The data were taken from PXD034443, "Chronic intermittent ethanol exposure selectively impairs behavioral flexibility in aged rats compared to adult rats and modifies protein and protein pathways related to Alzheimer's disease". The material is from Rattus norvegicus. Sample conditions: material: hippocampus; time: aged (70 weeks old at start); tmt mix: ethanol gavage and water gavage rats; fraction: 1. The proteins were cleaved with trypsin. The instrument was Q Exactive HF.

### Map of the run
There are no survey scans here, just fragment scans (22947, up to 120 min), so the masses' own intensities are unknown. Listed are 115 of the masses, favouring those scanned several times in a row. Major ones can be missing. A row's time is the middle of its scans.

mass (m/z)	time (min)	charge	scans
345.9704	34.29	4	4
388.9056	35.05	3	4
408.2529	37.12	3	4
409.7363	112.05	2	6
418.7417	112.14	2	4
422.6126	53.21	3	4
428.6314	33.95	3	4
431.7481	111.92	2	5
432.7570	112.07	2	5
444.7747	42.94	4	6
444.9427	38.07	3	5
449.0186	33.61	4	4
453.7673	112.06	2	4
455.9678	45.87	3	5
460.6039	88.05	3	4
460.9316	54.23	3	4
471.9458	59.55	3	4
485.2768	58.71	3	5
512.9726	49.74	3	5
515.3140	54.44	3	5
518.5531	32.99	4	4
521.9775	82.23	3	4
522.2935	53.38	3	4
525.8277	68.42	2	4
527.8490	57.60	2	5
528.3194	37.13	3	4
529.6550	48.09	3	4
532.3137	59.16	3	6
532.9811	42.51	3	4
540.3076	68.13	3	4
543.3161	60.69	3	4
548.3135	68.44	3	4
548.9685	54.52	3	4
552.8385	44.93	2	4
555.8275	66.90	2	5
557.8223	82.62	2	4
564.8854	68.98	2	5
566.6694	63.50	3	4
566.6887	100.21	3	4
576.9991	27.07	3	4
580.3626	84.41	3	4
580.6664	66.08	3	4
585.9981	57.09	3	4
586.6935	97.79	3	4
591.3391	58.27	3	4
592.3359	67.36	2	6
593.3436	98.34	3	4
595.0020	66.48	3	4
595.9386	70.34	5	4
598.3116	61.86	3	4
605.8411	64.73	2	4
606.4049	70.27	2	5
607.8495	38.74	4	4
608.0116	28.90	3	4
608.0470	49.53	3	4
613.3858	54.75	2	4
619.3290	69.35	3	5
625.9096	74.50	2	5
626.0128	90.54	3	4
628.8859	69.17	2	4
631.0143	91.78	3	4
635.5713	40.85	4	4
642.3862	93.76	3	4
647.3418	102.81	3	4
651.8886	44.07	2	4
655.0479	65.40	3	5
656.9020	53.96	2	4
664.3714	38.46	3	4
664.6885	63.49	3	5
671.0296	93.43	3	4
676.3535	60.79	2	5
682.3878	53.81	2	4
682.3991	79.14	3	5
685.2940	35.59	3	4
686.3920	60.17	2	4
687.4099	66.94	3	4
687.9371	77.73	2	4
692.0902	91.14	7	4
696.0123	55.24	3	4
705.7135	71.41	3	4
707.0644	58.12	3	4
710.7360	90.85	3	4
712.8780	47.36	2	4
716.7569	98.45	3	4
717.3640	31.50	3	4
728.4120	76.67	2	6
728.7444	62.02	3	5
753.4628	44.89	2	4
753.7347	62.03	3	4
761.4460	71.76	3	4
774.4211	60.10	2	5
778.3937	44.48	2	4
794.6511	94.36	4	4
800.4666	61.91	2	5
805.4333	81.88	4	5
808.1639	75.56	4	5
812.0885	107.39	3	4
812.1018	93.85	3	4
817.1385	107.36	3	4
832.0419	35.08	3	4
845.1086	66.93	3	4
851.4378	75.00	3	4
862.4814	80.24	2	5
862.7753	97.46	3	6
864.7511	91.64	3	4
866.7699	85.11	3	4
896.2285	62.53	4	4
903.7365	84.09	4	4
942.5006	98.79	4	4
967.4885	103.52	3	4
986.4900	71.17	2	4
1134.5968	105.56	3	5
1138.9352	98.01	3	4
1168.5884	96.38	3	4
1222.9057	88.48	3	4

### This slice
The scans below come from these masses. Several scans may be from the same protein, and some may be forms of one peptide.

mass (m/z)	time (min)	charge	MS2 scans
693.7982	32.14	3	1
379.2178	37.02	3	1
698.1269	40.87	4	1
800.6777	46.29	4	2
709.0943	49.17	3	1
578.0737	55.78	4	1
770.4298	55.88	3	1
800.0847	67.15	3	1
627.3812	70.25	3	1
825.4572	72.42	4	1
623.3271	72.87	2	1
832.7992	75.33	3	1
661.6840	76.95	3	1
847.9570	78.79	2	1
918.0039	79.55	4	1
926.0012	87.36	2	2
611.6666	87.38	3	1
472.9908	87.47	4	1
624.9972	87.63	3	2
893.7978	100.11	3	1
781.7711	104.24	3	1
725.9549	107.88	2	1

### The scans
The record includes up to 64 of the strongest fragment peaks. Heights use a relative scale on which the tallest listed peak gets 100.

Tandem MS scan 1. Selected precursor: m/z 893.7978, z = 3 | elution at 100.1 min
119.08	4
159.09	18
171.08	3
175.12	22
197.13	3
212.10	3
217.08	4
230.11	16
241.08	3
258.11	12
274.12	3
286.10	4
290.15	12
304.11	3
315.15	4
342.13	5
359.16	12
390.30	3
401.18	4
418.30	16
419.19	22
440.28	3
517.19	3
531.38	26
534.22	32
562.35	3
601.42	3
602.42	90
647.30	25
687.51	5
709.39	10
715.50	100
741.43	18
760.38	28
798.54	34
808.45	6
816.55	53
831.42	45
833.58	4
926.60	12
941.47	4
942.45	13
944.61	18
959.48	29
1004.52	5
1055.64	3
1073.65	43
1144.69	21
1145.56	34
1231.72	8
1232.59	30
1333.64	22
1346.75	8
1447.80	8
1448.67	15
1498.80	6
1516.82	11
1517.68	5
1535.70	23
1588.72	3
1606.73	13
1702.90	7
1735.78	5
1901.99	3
Candidate: (tmtpro)-LLAITQEASDTSWQALIDEDR (0.99)
Protein: Sarcolemmal membrane-associated protein (Slmap, P0C219)
Annotation:
  159.09 W immonium
  175.12 y1+
  212.10 internal TQ-H2O
  217.08 internal DT
  230.11 internal TQ
  258.11 internal QE
  274.12 internal SW
  286.10 internal SDT-H2O
  290.15 y2+
  304.11 internal SDT
  315.15 y5-H2O++
  359.16 internal TQE
  390.30 a1+
  401.18 y3-H2O+
  418.30 b1+
  419.19 y3+
  517.19 y4-NH3+
  531.38 b2+
  534.22 y4+
  602.42 b3+
  647.30 y5+
  687.51 a4+
  715.50 b4+
  760.38 y6+
  798.54 b5-H2O+
  816.55 b5+
  831.42 y7+
  926.60 b6-H2O+
  941.47 y8-H2O+
  942.45 y8-NH3+
  944.61 b6+
  959.48 y8+
  1055.64 b7-H2O+
  1073.65 b7+
  1144.69 b8+
  1145.56 y9+
  1231.72 b9+
  1232.59 y10+
  1333.64 y11+
  1346.75 b10+
  1447.80 b11+
  1448.67 y12+
  1516.82 b12-H2O+
  1517.68 y13-H2O+
  1535.70 y13+
  1588.72 y14-H2O+
  1606.73 y14+
  1702.90 b13-H2O+
  1735.78 y15+
  1901.99 b15-H2O+

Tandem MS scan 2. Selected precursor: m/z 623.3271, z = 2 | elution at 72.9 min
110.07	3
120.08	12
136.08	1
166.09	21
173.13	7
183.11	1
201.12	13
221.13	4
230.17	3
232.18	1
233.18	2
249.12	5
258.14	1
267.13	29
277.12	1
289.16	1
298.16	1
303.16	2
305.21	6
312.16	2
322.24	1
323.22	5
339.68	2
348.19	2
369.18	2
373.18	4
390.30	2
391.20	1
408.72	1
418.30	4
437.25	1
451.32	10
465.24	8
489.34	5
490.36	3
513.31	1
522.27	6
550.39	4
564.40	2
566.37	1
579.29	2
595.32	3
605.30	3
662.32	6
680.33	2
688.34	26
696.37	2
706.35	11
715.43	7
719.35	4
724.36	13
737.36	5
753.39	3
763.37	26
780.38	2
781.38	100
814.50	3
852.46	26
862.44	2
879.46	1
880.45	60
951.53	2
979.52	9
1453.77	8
Candidate: (tmtpro)-C(cam)GTTGVVTF (0.99)
Protein: Protein phosphatase 1E (Ppm1e, Q80Z30)
Annotation:
  120.08 F immonium
  166.09 y1+
  173.13 internal VT-CO
  183.11 internal VT-H2O
  201.12 internal VT
  249.12 y2-H2O+
  258.14 internal TGV
  267.13 y2+
  305.21 tag ion
  348.19 y3-H2O+
  437.25 a1+
  465.24 b1+
  522.27 b2+
  595.32 a3+
  605.30 b3-H2O+
  696.37 a4+
  706.35 b4-H2O+
  724.36 b4+
  753.39 a5+
  763.37 b5-H2O+
  781.38 b5+
  852.46 a6+
  862.44 b6-H2O+
  880.45 b6+
  951.53 a7+
  979.52 b7+

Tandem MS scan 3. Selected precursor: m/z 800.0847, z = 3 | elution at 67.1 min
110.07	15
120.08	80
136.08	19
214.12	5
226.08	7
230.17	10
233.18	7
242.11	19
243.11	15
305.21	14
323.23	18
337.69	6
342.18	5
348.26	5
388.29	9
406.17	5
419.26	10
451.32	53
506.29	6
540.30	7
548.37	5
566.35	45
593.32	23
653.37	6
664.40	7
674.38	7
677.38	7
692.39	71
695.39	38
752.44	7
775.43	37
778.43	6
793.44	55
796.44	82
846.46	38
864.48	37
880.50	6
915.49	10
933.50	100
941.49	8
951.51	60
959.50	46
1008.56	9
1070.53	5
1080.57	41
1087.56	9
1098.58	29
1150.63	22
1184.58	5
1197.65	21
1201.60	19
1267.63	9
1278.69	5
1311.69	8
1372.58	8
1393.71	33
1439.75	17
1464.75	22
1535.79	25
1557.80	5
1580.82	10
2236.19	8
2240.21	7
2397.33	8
Candidate: (tmtpro)-NSSVTASFVNQYTEDK(tmtpro) (0.99)
Protein: Potassium channel tetramerization domain containing 16 (Kctd16, A0ABK0M5I7)
Annotation:
  120.08 F immonium
  136.08 Y immonium
  214.12 internal VN
  243.11 internal NQ
  305.21 tag ion
  342.18 internal VNQ
  406.17 internal NQY
  419.26 b1+
  451.32 y1+
  506.29 b2+
  566.35 y2+
  593.32 b3+
  664.40 a4+
  674.38 b4-H2O+
  677.38 y3-H2O+
  692.39 b4+
  695.39 y3+
  775.43 b5-H2O+
  778.43 y4-H2O+
  793.44 b5+
  796.44 y4+
  846.46 b6-H2O+
  864.48 b6+
  933.50 b7-H2O+
  941.49 y5-H2O+
  951.51 b7+
  959.50 y5+
  1070.53 y6-NH3+
  1080.57 b8-H2O+
  1087.56 y6+
  1098.58 b8+
  1184.58 y7-NH3+
  1197.65 b9+
  1201.60 y7+
  1311.69 b10+
  1439.75 b11+

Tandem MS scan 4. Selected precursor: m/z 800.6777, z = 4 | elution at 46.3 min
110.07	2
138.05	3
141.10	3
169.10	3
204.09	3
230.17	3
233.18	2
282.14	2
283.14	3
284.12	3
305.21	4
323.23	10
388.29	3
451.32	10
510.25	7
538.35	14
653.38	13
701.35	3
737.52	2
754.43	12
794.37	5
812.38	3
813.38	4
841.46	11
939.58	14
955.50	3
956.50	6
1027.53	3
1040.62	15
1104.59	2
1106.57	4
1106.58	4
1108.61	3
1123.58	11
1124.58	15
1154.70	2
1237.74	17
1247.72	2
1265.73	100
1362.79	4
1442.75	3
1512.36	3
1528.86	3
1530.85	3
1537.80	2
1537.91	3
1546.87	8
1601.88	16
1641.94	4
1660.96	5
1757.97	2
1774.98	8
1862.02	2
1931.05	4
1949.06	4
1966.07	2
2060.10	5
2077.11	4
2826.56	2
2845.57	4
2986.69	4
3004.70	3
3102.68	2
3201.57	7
Candidate: (tmtpro)-K(tmtpro)SDTPQPPSLN(deam)SSQPANSTDSK(tmtpro) (0.95)
Protein: SH3 and multiple ankyrin repeat domains protein 2 (Shank2, Q9QX74)
Annotation:
  141.10 internal PA-CO
  169.10 internal PA
  282.14 internal PPS
  283.14 internal PAN
  305.21 tag ion
  451.32 y1+
  510.25 internal PPSLN(deam)
  538.35 y2+
  653.38 y3+
  737.52 b1+
  754.43 y4+
  841.46 y5+
  939.58 b3+
  955.50 y6+
  1040.62 b4+
  1106.57 y8-NH3+
  1123.58 y8+
  1237.74 a6+
  1247.72 b6-H2O+
  1265.73 b6+
  1362.79 b7+
  1528.86 b9-H2O+
  1546.87 b9+
  1641.94 b10-H2O+
  1774.98 b11+
  1862.02 b12+
  1931.05 b13-H2O+
  1949.06 b13+
  2077.11 b14+

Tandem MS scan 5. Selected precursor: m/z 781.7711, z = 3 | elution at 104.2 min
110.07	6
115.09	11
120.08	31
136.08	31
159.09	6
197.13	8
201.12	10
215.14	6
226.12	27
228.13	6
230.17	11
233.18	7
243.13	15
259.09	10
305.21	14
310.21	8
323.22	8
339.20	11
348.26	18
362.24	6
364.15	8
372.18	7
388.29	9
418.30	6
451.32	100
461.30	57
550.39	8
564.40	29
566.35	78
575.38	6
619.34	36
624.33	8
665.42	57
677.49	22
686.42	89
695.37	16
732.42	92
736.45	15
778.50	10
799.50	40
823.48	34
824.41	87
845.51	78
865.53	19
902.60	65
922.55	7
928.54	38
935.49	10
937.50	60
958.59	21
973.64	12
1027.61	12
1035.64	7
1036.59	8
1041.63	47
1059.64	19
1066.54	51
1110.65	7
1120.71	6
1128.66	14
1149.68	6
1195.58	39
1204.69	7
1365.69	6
Candidate: (tmtpro)-SMTAELEELGLSLVDK(tmtpro) (0.99)
Protein: SH3 and multiple ankyrin repeat domains protein 2 (Shank2, Q9QX74)
Annotation:
  305.21 tag ion
  372.18 internal ELE
  451.32 y1+
  566.35 y2+
  624.33 b3+
  665.42 y3+
  695.37 b4+
  778.50 y4+
  824.41 b5+
  865.53 y5+
  937.50 b6+
  1035.64 y7+
  1066.54 b7+
  1195.58 b8+
  1365.69 b10+

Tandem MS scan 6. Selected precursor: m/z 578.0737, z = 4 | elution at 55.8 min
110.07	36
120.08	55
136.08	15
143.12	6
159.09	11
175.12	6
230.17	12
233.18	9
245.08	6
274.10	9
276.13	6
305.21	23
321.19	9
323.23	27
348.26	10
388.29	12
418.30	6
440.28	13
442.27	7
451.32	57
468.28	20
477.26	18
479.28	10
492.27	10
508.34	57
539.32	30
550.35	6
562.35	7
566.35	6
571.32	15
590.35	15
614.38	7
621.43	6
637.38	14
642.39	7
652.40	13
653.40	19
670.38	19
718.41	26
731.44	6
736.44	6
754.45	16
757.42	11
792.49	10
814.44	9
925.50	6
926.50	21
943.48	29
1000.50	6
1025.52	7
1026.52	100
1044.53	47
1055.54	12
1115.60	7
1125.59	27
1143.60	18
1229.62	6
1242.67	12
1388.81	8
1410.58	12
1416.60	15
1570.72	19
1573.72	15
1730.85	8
Candidate: (tmtpro)-HEVSGETVVFQGGGLGK(tmtpro) (0.99)
Protein: Ecm29 proteasome adaptor and scaffold (Ecpas, A0A8I6A123)
Annotation:
  110.07 H immonium
  120.08 F immonium
  274.10 internal SGE
  276.13 internal FQ
  305.21 tag ion
  442.27 b1+
  451.32 y1+
  508.34 y2+
  571.32 b2+
  621.43 y3+
  642.39 a3+
  670.38 b3+
  757.42 b4+
  792.49 y6+
  814.44 b5+
  925.50 y16-H2O++
  943.48 b6+
  1026.52 b7-H2O+
  1044.53 b7+
  1115.60 a8+
  1125.59 b8-H2O+
  1143.60 b8+
  1242.67 b9+

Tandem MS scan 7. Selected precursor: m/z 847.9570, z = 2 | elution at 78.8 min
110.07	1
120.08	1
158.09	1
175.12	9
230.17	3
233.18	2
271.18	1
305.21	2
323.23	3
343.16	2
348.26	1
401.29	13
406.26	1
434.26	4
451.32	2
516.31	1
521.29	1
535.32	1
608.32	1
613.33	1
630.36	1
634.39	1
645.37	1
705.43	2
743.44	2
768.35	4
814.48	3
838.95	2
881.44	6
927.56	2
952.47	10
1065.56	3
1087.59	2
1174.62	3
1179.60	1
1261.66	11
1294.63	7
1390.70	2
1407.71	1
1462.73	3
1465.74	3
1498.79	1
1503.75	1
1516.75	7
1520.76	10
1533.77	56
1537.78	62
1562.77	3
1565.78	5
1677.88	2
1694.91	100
Candidate: (tmtpro)-ESSC(cam)LALNDLLR (0.99)
Protein: Ecm29 proteasome adaptor and scaffold (Ecpas, A0A8I6A123)
Annotation:
  158.09 y1-NH3+
  175.12 y1+
  271.18 y2-NH3+
  305.21 tag ion
  343.16 internal LND
  401.29 y3+
  406.26 a1+
  434.26 b1+
  516.31 y4+
  521.29 b2+
  608.32 b3+
  613.33 y5-NH3+
  630.36 y5+
  743.44 y6+
  768.35 b4+
  814.48 y7+
  838.95 parent-H2O++
  881.44 b5+
  927.56 y8+
  952.47 b6+
  1065.56 b7+
  1087.59 y9+
  1174.62 y10+
  1179.60 b8+
  1261.66 y11+
  1294.63 b9+
  1407.71 b10+
  1694.91 parent+

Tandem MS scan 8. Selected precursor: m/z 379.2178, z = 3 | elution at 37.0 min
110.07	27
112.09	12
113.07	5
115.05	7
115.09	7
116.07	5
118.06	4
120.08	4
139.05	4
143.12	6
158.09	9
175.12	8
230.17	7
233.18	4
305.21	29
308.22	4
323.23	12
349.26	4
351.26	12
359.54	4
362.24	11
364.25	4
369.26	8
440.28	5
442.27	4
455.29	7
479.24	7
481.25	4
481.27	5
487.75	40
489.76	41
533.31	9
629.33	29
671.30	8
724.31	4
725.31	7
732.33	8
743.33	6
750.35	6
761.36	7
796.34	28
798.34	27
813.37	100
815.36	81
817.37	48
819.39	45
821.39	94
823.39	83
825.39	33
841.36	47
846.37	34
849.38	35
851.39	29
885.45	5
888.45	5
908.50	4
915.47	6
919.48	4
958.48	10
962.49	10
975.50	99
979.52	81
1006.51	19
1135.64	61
Candidate: none found

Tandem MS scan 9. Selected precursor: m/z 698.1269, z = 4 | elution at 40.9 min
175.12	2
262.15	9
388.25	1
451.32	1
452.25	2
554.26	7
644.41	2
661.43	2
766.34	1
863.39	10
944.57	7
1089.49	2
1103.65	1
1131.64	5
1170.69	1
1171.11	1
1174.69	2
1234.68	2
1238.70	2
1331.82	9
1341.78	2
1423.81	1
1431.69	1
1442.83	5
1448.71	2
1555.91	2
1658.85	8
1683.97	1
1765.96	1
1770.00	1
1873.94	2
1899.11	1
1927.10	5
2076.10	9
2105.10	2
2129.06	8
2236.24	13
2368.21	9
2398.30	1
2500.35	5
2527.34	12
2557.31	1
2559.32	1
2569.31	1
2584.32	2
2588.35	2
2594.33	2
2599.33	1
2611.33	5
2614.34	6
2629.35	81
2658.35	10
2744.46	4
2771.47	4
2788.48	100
Candidate: (tmtpro)-TVRPGTSQPITLQSRPPDYESR (0.99)
Protein: SH3 and multiple ankyrin repeat domains protein 2 (Shank2, Q9QX74)
Annotation:
  175.12 y1+
  262.15 y2+
  554.26 y4+
  644.41 b3-NH3+
  661.43 b3+
  766.34 y6+
  863.39 y7+
  1089.49 y9-NH3+
  1103.65 a8+
  1131.64 b8+
  1341.78 b10+
  1431.69 y12-NH3+
  1442.83 b11+
  1448.71 y12+
  1555.91 b12+
  1658.85 y14+
  1683.97 b13+
  1873.94 y16+
  1899.11 a15+
  1927.10 b15+
  2129.06 y19+
  2236.24 b18+

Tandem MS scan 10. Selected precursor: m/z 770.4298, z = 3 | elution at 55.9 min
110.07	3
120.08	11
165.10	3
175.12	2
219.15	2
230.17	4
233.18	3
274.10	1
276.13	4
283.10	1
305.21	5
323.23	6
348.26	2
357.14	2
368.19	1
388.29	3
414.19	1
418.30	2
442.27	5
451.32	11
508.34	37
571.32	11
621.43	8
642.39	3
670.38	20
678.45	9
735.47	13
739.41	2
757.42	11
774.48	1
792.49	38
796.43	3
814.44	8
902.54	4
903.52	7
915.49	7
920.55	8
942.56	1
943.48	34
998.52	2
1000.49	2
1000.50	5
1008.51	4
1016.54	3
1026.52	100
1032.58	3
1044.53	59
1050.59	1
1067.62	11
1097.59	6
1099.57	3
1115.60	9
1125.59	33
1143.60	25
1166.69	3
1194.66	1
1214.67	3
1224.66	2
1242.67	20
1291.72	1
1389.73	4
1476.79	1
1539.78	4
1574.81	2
The same neutral mass as scan 6, at another charge and at about the same time. Recurring here: scan 6's b6+, b7+, b8+, b9+, y1+, y2+, y3+ and y6+.
Candidate: (tmtpro)-HEVSGETVVFQGGGLGK(tmtpro) (0.99)
Protein: Ecm29 proteasome adaptor and scaffold (Ecpas, A0A8I6A123)
Annotation:
  110.07 H immonium
  120.08 F immonium
  274.10 internal SGE
  276.13 internal FQ
  305.21 tag ion
  442.27 b1+
  451.32 y1+
  508.34 y2+
  571.32 b2+
  621.43 y3+
  642.39 a3+
  670.38 b3+
  678.45 y4+
  735.47 y5+
  739.41 b4-H2O+
  757.42 b4+
  792.49 y6+
  796.43 b5-H2O+
  814.44 b5+
  903.52 y7-NH3+
  915.49 a6+
  920.55 y7+
  943.48 b6+
  1016.54 a7+
  1026.52 b7-H2O+
  1044.53 b7+
  1050.59 y8-NH3+
  1067.62 y8+
  1115.60 a8+
  1125.59 b8-H2O+
  1143.60 b8+
  1166.69 y9+
  1214.67 a9+
  1224.66 b9-H2O+
  1242.67 b9+
  1389.73 b10+
  1574.81 b12+

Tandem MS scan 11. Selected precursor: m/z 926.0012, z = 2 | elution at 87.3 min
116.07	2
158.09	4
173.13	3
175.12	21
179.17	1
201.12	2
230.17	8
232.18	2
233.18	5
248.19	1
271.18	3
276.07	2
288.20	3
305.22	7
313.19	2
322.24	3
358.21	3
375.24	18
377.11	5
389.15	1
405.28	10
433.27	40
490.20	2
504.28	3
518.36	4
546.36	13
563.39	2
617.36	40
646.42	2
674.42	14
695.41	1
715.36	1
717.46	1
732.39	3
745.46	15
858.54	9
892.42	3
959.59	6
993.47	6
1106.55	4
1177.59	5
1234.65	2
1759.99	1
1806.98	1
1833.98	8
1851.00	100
Candidate: (tmtpro)-QLQALTC(cam)DLESLR (0.99)
Protein: Glial fibrillary acidic protein (Gfap, P47819)
Annotation:
  158.09 y1-NH3+
  173.13 internal SL-CO
  175.12 y1+
  201.12 internal SL
  271.18 y2-NH3+
  276.07 internal C(cam)D
  288.20 y2+
  305.22 tag ion
  313.19 internal LQA
  358.21 y3-NH3+
  375.24 y3+
  377.11 internal TC(cam)D
  389.15 internal C(cam)DL
  405.28 a1+
  433.27 b1+
  490.20 internal LTC(cam)D
  504.28 y4+
  518.36 a2+
  546.36 b2+
  617.36 y5+
  646.42 a3+
  674.42 b3+
  715.36 y6-NH3+
  717.46 a4+
  732.39 y6+
  745.46 b4+
  858.54 b5+
  892.42 y7+
  959.59 b6+
  993.47 y8+
  1106.55 y9+
  1177.59 y10+
  1234.65 b8+
  1851.00 parent+

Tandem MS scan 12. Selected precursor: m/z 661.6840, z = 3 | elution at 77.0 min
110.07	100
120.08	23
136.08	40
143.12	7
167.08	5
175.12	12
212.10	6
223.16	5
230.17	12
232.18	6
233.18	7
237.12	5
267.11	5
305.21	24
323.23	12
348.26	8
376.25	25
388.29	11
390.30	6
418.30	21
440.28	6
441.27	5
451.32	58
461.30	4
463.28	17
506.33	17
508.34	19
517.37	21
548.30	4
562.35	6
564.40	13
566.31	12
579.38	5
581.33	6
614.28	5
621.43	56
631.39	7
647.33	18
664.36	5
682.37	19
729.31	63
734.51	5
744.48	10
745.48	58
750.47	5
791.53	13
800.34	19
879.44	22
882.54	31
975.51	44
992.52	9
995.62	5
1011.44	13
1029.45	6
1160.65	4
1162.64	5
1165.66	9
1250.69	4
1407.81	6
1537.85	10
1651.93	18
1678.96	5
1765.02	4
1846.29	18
Candidate: (tmtpro)-ASC(triox)DAQTYGIGLK(tmtpro) (0.90)
Protein: Electron transfer flavoprotein-ubiquinone oxidoreductase, mitochondrial (Etfdh, Q6UPE1)
Annotation:
  136.08 Y immonium
  305.21 tag ion
  348.26 a1+
  376.25 b1+
  451.32 y1+
  463.28 b2+
  564.40 y2+
  614.28 b3+
  621.43 y3+
  729.31 b4+
  734.51 y4+
  791.53 y5+
  800.34 b5+
  1011.44 b7-H2O+
  1029.45 b7+

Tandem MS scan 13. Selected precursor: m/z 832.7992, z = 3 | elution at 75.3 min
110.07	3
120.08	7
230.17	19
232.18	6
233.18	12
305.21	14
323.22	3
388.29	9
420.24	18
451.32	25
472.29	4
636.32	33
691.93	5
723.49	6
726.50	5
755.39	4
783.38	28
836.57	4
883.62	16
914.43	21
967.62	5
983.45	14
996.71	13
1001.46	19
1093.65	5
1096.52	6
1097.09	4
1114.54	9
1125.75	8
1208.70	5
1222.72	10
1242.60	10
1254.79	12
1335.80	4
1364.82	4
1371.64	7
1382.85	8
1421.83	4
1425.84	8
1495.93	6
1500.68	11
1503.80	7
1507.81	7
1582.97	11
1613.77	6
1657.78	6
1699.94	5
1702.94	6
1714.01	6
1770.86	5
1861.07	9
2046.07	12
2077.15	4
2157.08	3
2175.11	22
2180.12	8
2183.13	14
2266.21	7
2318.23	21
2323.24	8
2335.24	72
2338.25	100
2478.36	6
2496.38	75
Candidate: (tmtpro)-DTDFMSLQEELK(tmtpro)K(tmtpro) (0.99)
Protein: Sarcolemmal membrane-associated protein (Slmap, P0C219)
Annotation:
  120.08 F immonium
  305.21 tag ion
  420.24 b1+
  451.32 y1+
  636.32 b3+
  691.93 y6++
  755.39 a4+
  783.38 b4+
  883.62 y2+
  914.43 b5+
  983.45 b6-H2O+
  996.71 y3+
  1001.46 b6+
  1096.52 b7-H2O+
  1114.54 b7+
  1125.75 y4+
  1242.60 b8+
  1254.79 y5+
  1371.64 b9+
  1382.85 y6+
  1495.93 y7+
  1500.68 b10+
  1582.97 y8+
  1613.77 b11+
  1714.01 y9+
  1861.07 y10+
  2046.07 b12+
  2077.15 y12+
  2496.38 parent+

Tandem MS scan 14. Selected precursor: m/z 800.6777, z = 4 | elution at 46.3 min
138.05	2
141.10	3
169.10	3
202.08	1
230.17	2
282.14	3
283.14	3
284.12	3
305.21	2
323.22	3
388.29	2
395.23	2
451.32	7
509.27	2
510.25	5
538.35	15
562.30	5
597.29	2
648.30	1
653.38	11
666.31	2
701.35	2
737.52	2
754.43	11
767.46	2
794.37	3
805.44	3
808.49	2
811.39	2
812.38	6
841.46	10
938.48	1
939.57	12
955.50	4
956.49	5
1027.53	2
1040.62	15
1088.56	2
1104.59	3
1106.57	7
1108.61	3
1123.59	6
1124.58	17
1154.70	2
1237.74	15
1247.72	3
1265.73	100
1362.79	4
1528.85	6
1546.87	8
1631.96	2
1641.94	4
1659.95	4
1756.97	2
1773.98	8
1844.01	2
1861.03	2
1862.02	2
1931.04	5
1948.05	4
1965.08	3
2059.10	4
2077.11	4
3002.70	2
Candidate: (tmtpro)-K(tmtpro)SDTPQPPSLNSSQ(deam)PANSTDSK(tmtpro) (0.45); alternatively (tmtpro)-K(tmtpro)SDTPQPPSLN(deam)SSQPANSTDSK(tmtpro) (0.35); alternatively (tmtpro)-K(tmtpro)SDTPQPPSLNSSQPAN(deam)STDSK(tmtpro) (0.10)
Protein: SH3 and multiple ankyrin repeat domains protein 2 (Shank2, Q9QX74)
Annotation for the first candidate:
  141.10 internal PA-CO
  169.10 internal PA
  202.08 internal NS
  282.14 internal PPS
  283.14 internal PAN
  305.21 tag ion
  395.23 internal PPSL
  451.32 y1+
  509.27 internal PPSLN
  538.35 y2+
  562.30 y8++
  653.38 y3+
  737.52 b1+
  754.43 y4+
  841.46 y5+
  938.48 y6-NH3+
  939.57 b3+
  955.50 y6+
  1040.62 b4+
  1106.57 y8-NH3+
  1123.59 y8+
  1237.74 a6+
  1247.72 b6-H2O+
  1265.73 b6+
  1362.79 b7+
  1528.85 b9-H2O+
  1546.87 b9+
  1631.96 a10+
  1641.94 b10-H2O+
  1659.95 b10+
  1756.97 b11-NH3+
  1773.98 b11+
  1844.01 b12-NH3+
  1861.03 b12+
  1862.02 b12+ isotope
  1931.04 b13-NH3+
  1948.05 b13+
  2059.10 b14-H2O+
  2077.11 b14+

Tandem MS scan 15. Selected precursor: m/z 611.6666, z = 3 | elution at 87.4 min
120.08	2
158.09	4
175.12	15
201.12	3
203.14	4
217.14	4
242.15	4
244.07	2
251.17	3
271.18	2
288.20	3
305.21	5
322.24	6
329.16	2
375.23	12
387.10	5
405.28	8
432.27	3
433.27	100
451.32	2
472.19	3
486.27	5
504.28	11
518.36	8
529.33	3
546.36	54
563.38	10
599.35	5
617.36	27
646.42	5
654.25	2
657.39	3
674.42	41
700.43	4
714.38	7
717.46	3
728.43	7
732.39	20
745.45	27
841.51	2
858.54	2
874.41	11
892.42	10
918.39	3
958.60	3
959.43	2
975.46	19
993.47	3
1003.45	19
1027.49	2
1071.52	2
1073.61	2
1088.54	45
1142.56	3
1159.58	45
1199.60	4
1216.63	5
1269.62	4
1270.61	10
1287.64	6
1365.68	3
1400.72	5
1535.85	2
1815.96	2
Compared with scan 11, the neutral mass is about 18.01 Da lighter. Recurring here: scan 11's b5+, y1+, y2+, y3+, y4+, y5+, y6+ and y7+. Shifted by that mass: scan 11's b8+ to 1216.63, y8+ to 975.46, y9+ to 1088.54, y10+ to 1159.58.
Candidate: (tmtpro)-QLQALT(-h2o)C(cam)DLESLR (0.90)
Protein: Glial fibrillary acidic protein (Gfap, P47819)
Annotation:
  158.09 y1-NH3+
  175.12 y1+
  201.12 internal SL
  242.15 internal LQ
  244.07 internal T(-h2o)C(cam)
  271.18 y2-NH3+
  288.20 y2+
  305.21 tag ion
  375.23 y3+
  405.28 a1+
  433.27 b1+
  472.19 internal LT(-h2o)C(cam)D
  486.27 y4-H2O+
  504.28 y4+
  518.36 a2+
  529.33 b2-NH3+
  546.36 b2+
  599.35 y5-H2O+
  617.36 y5+
  646.42 a3+
  657.39 b3-NH3+
  674.42 b3+
  714.38 y6-H2O+
  717.46 a4+
  728.43 b4-NH3+
  732.39 y6+
  745.45 b4+
  841.51 b5-NH3+
  858.54 b5+
  874.41 y7-H2O+
  892.42 y7+
  975.46 y8+
  1071.52 y9-NH3+
  1088.54 y9+
  1142.56 y10-NH3+
  1159.58 y10+
  1199.60 b8-NH3+
  1216.63 b8+
  1269.62 y11-H2O+
  1270.61 y11-NH3+
  1287.64 y11+
  1400.72 y12+

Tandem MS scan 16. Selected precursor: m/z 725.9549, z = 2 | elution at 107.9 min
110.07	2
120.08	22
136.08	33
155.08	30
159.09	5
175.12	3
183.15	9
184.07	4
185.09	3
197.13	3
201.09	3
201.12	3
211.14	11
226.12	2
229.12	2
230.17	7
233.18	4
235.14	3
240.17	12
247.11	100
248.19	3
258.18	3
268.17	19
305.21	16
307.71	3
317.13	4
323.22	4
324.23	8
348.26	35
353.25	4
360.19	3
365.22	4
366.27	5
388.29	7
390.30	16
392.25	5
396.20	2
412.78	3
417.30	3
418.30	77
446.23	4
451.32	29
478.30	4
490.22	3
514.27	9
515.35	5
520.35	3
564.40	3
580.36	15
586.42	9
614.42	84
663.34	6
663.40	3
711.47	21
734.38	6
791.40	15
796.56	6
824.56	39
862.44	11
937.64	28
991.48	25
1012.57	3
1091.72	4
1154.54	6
Candidate: (tmtpro)-IPVPILPGLPM (0.99)
Protein: Electron transfer flavoprotein-ubiquinone oxidoreductase, mitochondrial (Etfdh, Q6UPE1)
Annotation:
  155.08 internal PG
  183.15 internal PI-CO
  197.13 internal PV
  211.14 internal PI
  247.11 y2+
  268.17 internal LPG
  305.21 tag ion
  324.23 internal PIL
  360.19 y3+
  365.22 internal PGLP
  390.30 a1+
  418.30 b1+
  478.30 internal PILPG
  514.27 y5+
  515.35 b2+
  520.35 internal PVPIL
  586.42 a3+
  614.42 b3+
  711.47 b4+
  796.56 a5+
  824.56 b5+
  937.64 b6+
  1091.72 b8+

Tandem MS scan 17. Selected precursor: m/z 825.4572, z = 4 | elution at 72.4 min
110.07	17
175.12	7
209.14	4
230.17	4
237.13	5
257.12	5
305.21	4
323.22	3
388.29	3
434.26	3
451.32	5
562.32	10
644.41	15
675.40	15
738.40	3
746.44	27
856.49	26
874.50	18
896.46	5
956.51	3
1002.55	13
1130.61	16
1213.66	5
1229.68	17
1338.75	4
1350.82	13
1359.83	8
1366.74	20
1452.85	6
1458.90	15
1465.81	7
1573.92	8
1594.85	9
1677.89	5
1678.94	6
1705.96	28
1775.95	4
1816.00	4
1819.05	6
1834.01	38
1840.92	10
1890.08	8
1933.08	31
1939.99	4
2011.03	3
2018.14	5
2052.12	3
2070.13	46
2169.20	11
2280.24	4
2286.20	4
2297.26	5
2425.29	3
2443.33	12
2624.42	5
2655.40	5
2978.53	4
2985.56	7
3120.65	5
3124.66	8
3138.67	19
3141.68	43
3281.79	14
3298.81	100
Candidate: (tmtpro)-EQLAQQQVHVEMDVAK(tmtpro)PDLTAALR (0.99)
Protein: Glial fibrillary acidic protein (Gfap, P47819)
Annotation:
  110.07 H immonium
  175.12 y1+
  209.14 internal VH-CO
  237.13 internal VH
  257.12 internal QQ
  305.21 tag ion
  434.26 b1+
  562.32 b2+
  644.41 y6+
  675.40 b3+
  746.44 b4+
  856.49 y8+
  874.50 b5+
  1002.55 b6+
  1130.61 b7+
  1213.66 b16-NH3++
  1229.68 b8+
  1338.75 a9+
  1359.83 y10+
  1366.74 b9+
  1458.90 y11+
  1465.81 b10+
  1573.92 y12+
  1594.85 b11+
  1816.00 y14-H2O+
  1834.01 y14+
  1840.92 b13+
  1933.08 y15+
  1939.99 b14+
  2011.03 b15+
  2052.12 y16-H2O+
  2070.13 y16+
  2169.20 y17+
  2280.24 y18-NH3+
  2297.26 y18+
  2443.33 b16+
  2624.42 y21+
  2655.40 b18+
  3298.81 parent+

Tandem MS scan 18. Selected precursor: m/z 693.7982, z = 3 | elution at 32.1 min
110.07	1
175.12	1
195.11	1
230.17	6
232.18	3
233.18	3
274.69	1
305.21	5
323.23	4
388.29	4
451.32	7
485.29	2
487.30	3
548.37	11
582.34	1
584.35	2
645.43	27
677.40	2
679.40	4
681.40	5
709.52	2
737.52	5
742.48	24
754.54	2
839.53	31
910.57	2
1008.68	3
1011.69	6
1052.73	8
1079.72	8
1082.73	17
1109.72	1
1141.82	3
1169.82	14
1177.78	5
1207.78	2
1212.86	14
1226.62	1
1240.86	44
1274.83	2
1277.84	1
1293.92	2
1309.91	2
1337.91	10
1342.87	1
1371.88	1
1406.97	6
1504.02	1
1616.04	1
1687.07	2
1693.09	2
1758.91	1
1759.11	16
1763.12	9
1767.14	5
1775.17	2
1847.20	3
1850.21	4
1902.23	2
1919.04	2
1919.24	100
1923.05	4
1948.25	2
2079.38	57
Candidate: (tmtpro)-K(tmtpro)K(tmtpro)APPPPK(tmtpro) (0.99)
Protein: SH3 and multiple ankyrin repeat domains protein 2 (Shank2, Q9QX74)
Annotation:
  274.69 y2++
  305.21 tag ion
  451.32 y1+
  548.37 y2+
  645.43 y3+
  709.52 a1+
  737.52 b1+
  742.48 y4+
  839.53 y5+
  910.57 y6+
  1141.82 a2+
  1169.82 b2+
  1212.86 a3+
  1240.86 b3+
  1309.91 a4+
  1337.91 b4+
  1342.87 y7+
  2079.38 parent+

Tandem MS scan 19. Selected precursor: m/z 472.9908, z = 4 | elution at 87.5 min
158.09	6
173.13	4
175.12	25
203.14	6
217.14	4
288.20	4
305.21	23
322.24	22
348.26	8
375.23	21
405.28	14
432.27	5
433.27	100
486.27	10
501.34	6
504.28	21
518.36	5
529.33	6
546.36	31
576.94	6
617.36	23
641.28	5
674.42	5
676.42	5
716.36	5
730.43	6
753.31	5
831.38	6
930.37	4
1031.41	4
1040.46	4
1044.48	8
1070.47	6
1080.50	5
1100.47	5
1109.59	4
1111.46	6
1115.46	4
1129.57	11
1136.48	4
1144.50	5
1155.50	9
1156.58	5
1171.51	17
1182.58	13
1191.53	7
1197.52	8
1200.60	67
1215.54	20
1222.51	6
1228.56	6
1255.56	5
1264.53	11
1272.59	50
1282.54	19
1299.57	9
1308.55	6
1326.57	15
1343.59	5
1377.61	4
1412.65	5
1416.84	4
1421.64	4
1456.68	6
Compared with scan 11, this peptide measures about 37.95 Da heavier. The peaks in common include that scan's b1+, b2+, b3+, y1+, y2+, y3+, y4+ and y5+. Shifted by that mass: that scan's b8+ to 1272.59, y7+ to 930.37, y8+ to 1031.41, y9+ to 1144.50, y10+ to 1215.54.
Candidate: (tmtpro)-QLQALTC(cam)DLESLR, carrying a calcium ion in place of two protons (+37.947 Da) at an undetermined site (0.90)
Protein: Glial fibrillary acidic protein (Gfap, P47819)
Annotation:
  158.09 y1-NH3+
  175.12 y1+
  288.20 y2+
  305.21 tag ion
  375.23 y3+
  405.28 a1+
  433.27 b1+
  486.27 y4-H2O+
  504.28 y4+
  518.36 a2+
  529.33 b2-NH3+
  546.36 b2+
  617.36 y5+
  674.42 b3+
  753.31 y6-NH3+
  930.37 y7+
  1031.41 y8+
  1144.50 y9+
  1197.52 y10-H2O+
  1215.54 y10+
  1255.56 b8-NH3+
  1272.59 b8+
  1326.57 y11-NH3+
  1343.59 y11+
  1456.68 y12+

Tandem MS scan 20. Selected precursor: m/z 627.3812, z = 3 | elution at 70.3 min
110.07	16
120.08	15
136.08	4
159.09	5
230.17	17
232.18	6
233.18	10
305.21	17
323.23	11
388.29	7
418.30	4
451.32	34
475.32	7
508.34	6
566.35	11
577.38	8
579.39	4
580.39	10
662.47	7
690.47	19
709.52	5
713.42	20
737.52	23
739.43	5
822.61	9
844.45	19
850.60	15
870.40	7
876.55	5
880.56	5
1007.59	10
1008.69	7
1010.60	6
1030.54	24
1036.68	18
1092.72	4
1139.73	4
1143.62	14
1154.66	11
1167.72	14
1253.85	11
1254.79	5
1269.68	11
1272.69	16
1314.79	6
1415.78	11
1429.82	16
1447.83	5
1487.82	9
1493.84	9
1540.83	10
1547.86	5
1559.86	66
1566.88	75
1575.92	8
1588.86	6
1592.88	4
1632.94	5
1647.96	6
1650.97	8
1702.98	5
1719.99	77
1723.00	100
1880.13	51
Candidate: (tmtpro)-K(tmtpro)IWMFDK(tmtpro) (0.99)
Protein: Malic enzyme (Me2, A0A0G2K502)
Annotation:
  120.08 F immonium
  159.09 W immonium
  305.21 tag ion
  451.32 y1+
  566.35 y2+
  709.52 a1+
  713.42 y3+
  737.52 b1+
  822.61 a2+
  844.45 y4+
  850.60 b2+
  1008.69 a3+
  1030.54 y5+
  1036.68 b3+
  1139.73 a4+
  1143.62 y6+
  1167.72 b4+
  1314.79 b5+
  1429.82 b6+
  1880.13 parent+

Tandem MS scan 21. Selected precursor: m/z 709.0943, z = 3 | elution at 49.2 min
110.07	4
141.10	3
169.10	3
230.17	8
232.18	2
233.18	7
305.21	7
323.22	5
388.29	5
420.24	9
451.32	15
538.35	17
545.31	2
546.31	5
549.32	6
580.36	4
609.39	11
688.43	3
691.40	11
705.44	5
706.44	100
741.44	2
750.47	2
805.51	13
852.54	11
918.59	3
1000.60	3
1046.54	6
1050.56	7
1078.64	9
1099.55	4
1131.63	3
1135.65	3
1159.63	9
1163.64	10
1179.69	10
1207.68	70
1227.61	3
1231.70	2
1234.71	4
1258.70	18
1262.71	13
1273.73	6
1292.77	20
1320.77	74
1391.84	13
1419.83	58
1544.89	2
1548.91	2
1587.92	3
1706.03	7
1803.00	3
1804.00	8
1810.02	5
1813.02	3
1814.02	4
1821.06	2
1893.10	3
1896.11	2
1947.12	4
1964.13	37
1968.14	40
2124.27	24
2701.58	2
Candidate: (tmtpro)-DK(tmtpro)PEEIVPASK(tmtpro) (0.99)
Protein: SH3 and multiple ankyrin repeat domains protein 2 (Shank2, Q9QX74)
Annotation:
  141.10 internal PA-CO
  169.10 internal PA
  305.21 tag ion
  420.24 b1+
  451.32 y1+
  538.35 y2+
  609.39 y3+
  688.43 y4-H2O+
  706.44 y4+
  805.51 y5+
  852.54 b2+
  918.59 y6+
  1078.64 b4+
  1179.69 a5+
  1207.68 b5+
  1273.73 y9+
  1292.77 a6+
  1320.77 b6+
  1391.84 a7+
  1419.83 b7+
  1587.92 b9+
  1706.03 y10+

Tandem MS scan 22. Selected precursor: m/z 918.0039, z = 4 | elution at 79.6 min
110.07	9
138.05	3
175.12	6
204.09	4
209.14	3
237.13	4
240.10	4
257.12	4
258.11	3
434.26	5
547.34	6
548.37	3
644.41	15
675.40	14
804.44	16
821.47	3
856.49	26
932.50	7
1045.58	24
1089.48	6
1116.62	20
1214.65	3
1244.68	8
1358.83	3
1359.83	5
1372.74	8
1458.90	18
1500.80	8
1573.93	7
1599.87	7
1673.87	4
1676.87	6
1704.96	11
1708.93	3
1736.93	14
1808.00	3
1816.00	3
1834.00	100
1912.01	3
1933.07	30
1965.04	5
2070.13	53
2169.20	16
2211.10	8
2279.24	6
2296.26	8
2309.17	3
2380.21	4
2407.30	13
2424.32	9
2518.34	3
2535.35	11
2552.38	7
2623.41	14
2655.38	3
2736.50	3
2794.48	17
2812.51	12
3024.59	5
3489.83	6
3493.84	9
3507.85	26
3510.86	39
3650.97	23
Relative to scan 17, the neutral mass is about 370.19 Da heavier. Recurring here: scan 17's y8+, y10+, y11+, y12+, y14+, y15+, y16+ and y17+. Shifted by that mass: that scan's b2+ to 932.50 (b5+ here), b3+ to 1045.58 (b6+ here), b4+ to 1116.62 (b7+ here), b5+ to 1244.68 (b8+ here), b6+ to 1372.74 (b9+ here).
Candidate: (tmtpro)-ELQEQLAQQQVHVEMDVAK(tmtpro)PDLTAALR (0.99)
Protein: Glial fibrillary acidic protein (Gfap, P47819)
Annotation:
  110.07 H immonium
  175.12 y1+
  209.14 internal VH-CO
  237.13 internal VH
  240.10 internal QE-H2O
  257.12 internal QQ
  258.11 internal QE
  434.26 b1+
  547.34 b2+
  644.41 y6+
  675.40 b3+
  804.44 b4+
  856.49 y8+
  932.50 b5+
  1045.58 b6+
  1116.62 b7+
  1244.68 b8+
  1359.83 y10+
  1372.74 b9+
  1458.90 y11+
  1500.80 b10+
  1573.93 y12+
  1599.87 b11+
  1704.96 y13+
  1708.93 a12+
  1736.93 b12+
  1816.00 y14-H2O+
  1834.00 y14+
  1933.07 y15+
  1965.04 b14+
  2070.13 y16+
  2169.20 y17+
  2211.10 b16+
  2279.24 y18-H2O+
  2407.30 y19-H2O+
  2535.35 y20-H2O+

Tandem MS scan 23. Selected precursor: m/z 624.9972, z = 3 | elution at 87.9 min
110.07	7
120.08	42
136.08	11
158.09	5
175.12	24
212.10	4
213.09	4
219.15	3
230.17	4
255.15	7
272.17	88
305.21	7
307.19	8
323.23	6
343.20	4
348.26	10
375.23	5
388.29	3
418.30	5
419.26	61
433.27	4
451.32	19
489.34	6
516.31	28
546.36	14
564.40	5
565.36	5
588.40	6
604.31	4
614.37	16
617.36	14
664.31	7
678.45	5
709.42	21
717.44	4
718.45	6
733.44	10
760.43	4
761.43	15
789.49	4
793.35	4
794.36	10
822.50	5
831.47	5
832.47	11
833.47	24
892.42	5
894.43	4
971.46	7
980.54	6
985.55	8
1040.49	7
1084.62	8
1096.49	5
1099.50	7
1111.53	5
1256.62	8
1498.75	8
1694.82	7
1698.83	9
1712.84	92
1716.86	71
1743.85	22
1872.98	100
Candidate: not identified

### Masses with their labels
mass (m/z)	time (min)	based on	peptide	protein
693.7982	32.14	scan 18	(tmtpro)-K(tmtpro)K(tmtpro)APPPPK(tmtpro)	Shank2
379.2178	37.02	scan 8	unlabelled	-
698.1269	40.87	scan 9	(tmtpro)-TVRPGTSQPITLQSRPPDYESR	Shank2
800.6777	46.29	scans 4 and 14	(tmtpro)-K(tmtpro)SDTPQPPSLN(deam)SSQPANSTDSK(tmtpro)	Shank2
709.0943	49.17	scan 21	(tmtpro)-DK(tmtpro)PEEIVPASK(tmtpro)	Shank2
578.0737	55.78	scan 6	(tmtpro)-HEVSGETVVFQGGGLGK(tmtpro)	Ecpas
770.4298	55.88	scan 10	(tmtpro)-HEVSGETVVFQGGGLGK(tmtpro)	Ecpas
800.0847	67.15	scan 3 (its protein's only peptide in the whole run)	(tmtpro)-NSSVTASFVNQYTEDK(tmtpro)	Kctd16 (rests on one peptide)
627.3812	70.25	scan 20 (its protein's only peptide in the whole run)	(tmtpro)-K(tmtpro)IWMFDK(tmtpro)	Me2 (rests on one peptide)
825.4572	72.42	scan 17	(tmtpro)-EQLAQQQVHVEMDVAK(tmtpro)PDLTAALR	Gfap
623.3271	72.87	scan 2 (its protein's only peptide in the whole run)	(tmtpro)-C(cam)GTTGVVTF	Ppm1e (rests on one peptide)
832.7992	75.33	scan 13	(tmtpro)-DTDFMSLQEELK(tmtpro)K(tmtpro)	Slmap
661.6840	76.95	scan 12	(tmtpro)-ASC(triox)DAQTYGIGLK(tmtpro)	Etfdh
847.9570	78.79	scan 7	(tmtpro)-ESSC(cam)LALNDLLR	Ecpas
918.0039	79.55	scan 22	(tmtpro)-ELQEQLAQQQVHVEMDVAK(tmtpro)PDLTAALR	Gfap
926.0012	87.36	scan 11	(tmtpro)-QLQALTC(cam)DLESLR	Gfap
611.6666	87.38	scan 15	(tmtpro)-QLQALT(-h2o)C(cam)DLESLR	Gfap
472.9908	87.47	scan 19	(tmtpro)-QLQALTC(cam)DLESLR + a calcium ion in place of two protons (+37.947 Da) (site open)	Gfap
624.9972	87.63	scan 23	unlabelled	-
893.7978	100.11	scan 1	(tmtpro)-LLAITQEASDTSWQALIDEDR	Slmap
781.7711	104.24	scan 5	(tmtpro)-SMTAELEELGLSLVDK(tmtpro)	Shank2
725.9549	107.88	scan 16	(tmtpro)-IPVPILPGLPM	Etfdh

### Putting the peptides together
- Scans 1 and 13: 2 peptides of Sarcolemmal membrane-associated protein (Slmap, P0C219). These scans cover residues 194-214 and 627-639 of its 858 residues.
- Scans 4, 5, 9, 14, 18 and 21: 5 peptides of SH3 and multiple ankyrin repeat domains protein 2 (Shank2, Q9QX74). These scans cover residues 353-360, 373-388, 396-406, 1067-1088 and 1304-1325 of its 1474 residues.
- Scans 6, 7 and 10: 2 peptides of Ecm29 proteasome adaptor and scaffold (Ecpas, A0A8I6A123). These scans cover residues 1079-1095 and 1219-1230 of its 1884 residues.
- Scans 11, 15, 17, 19 and 22: 3 peptides of Glial fibrillary acidic protein (Gfap, P47819). These scans cover residues 208-234 and 286-298 of its 430 residues.
- Scans 12 and 16: 2 peptides of Electron transfer flavoprotein-ubiquinone oxidoreductase, mitochondrial (Etfdh, Q6UPE1). These scans cover residues 155-165 and 263-275 of its 616 residues.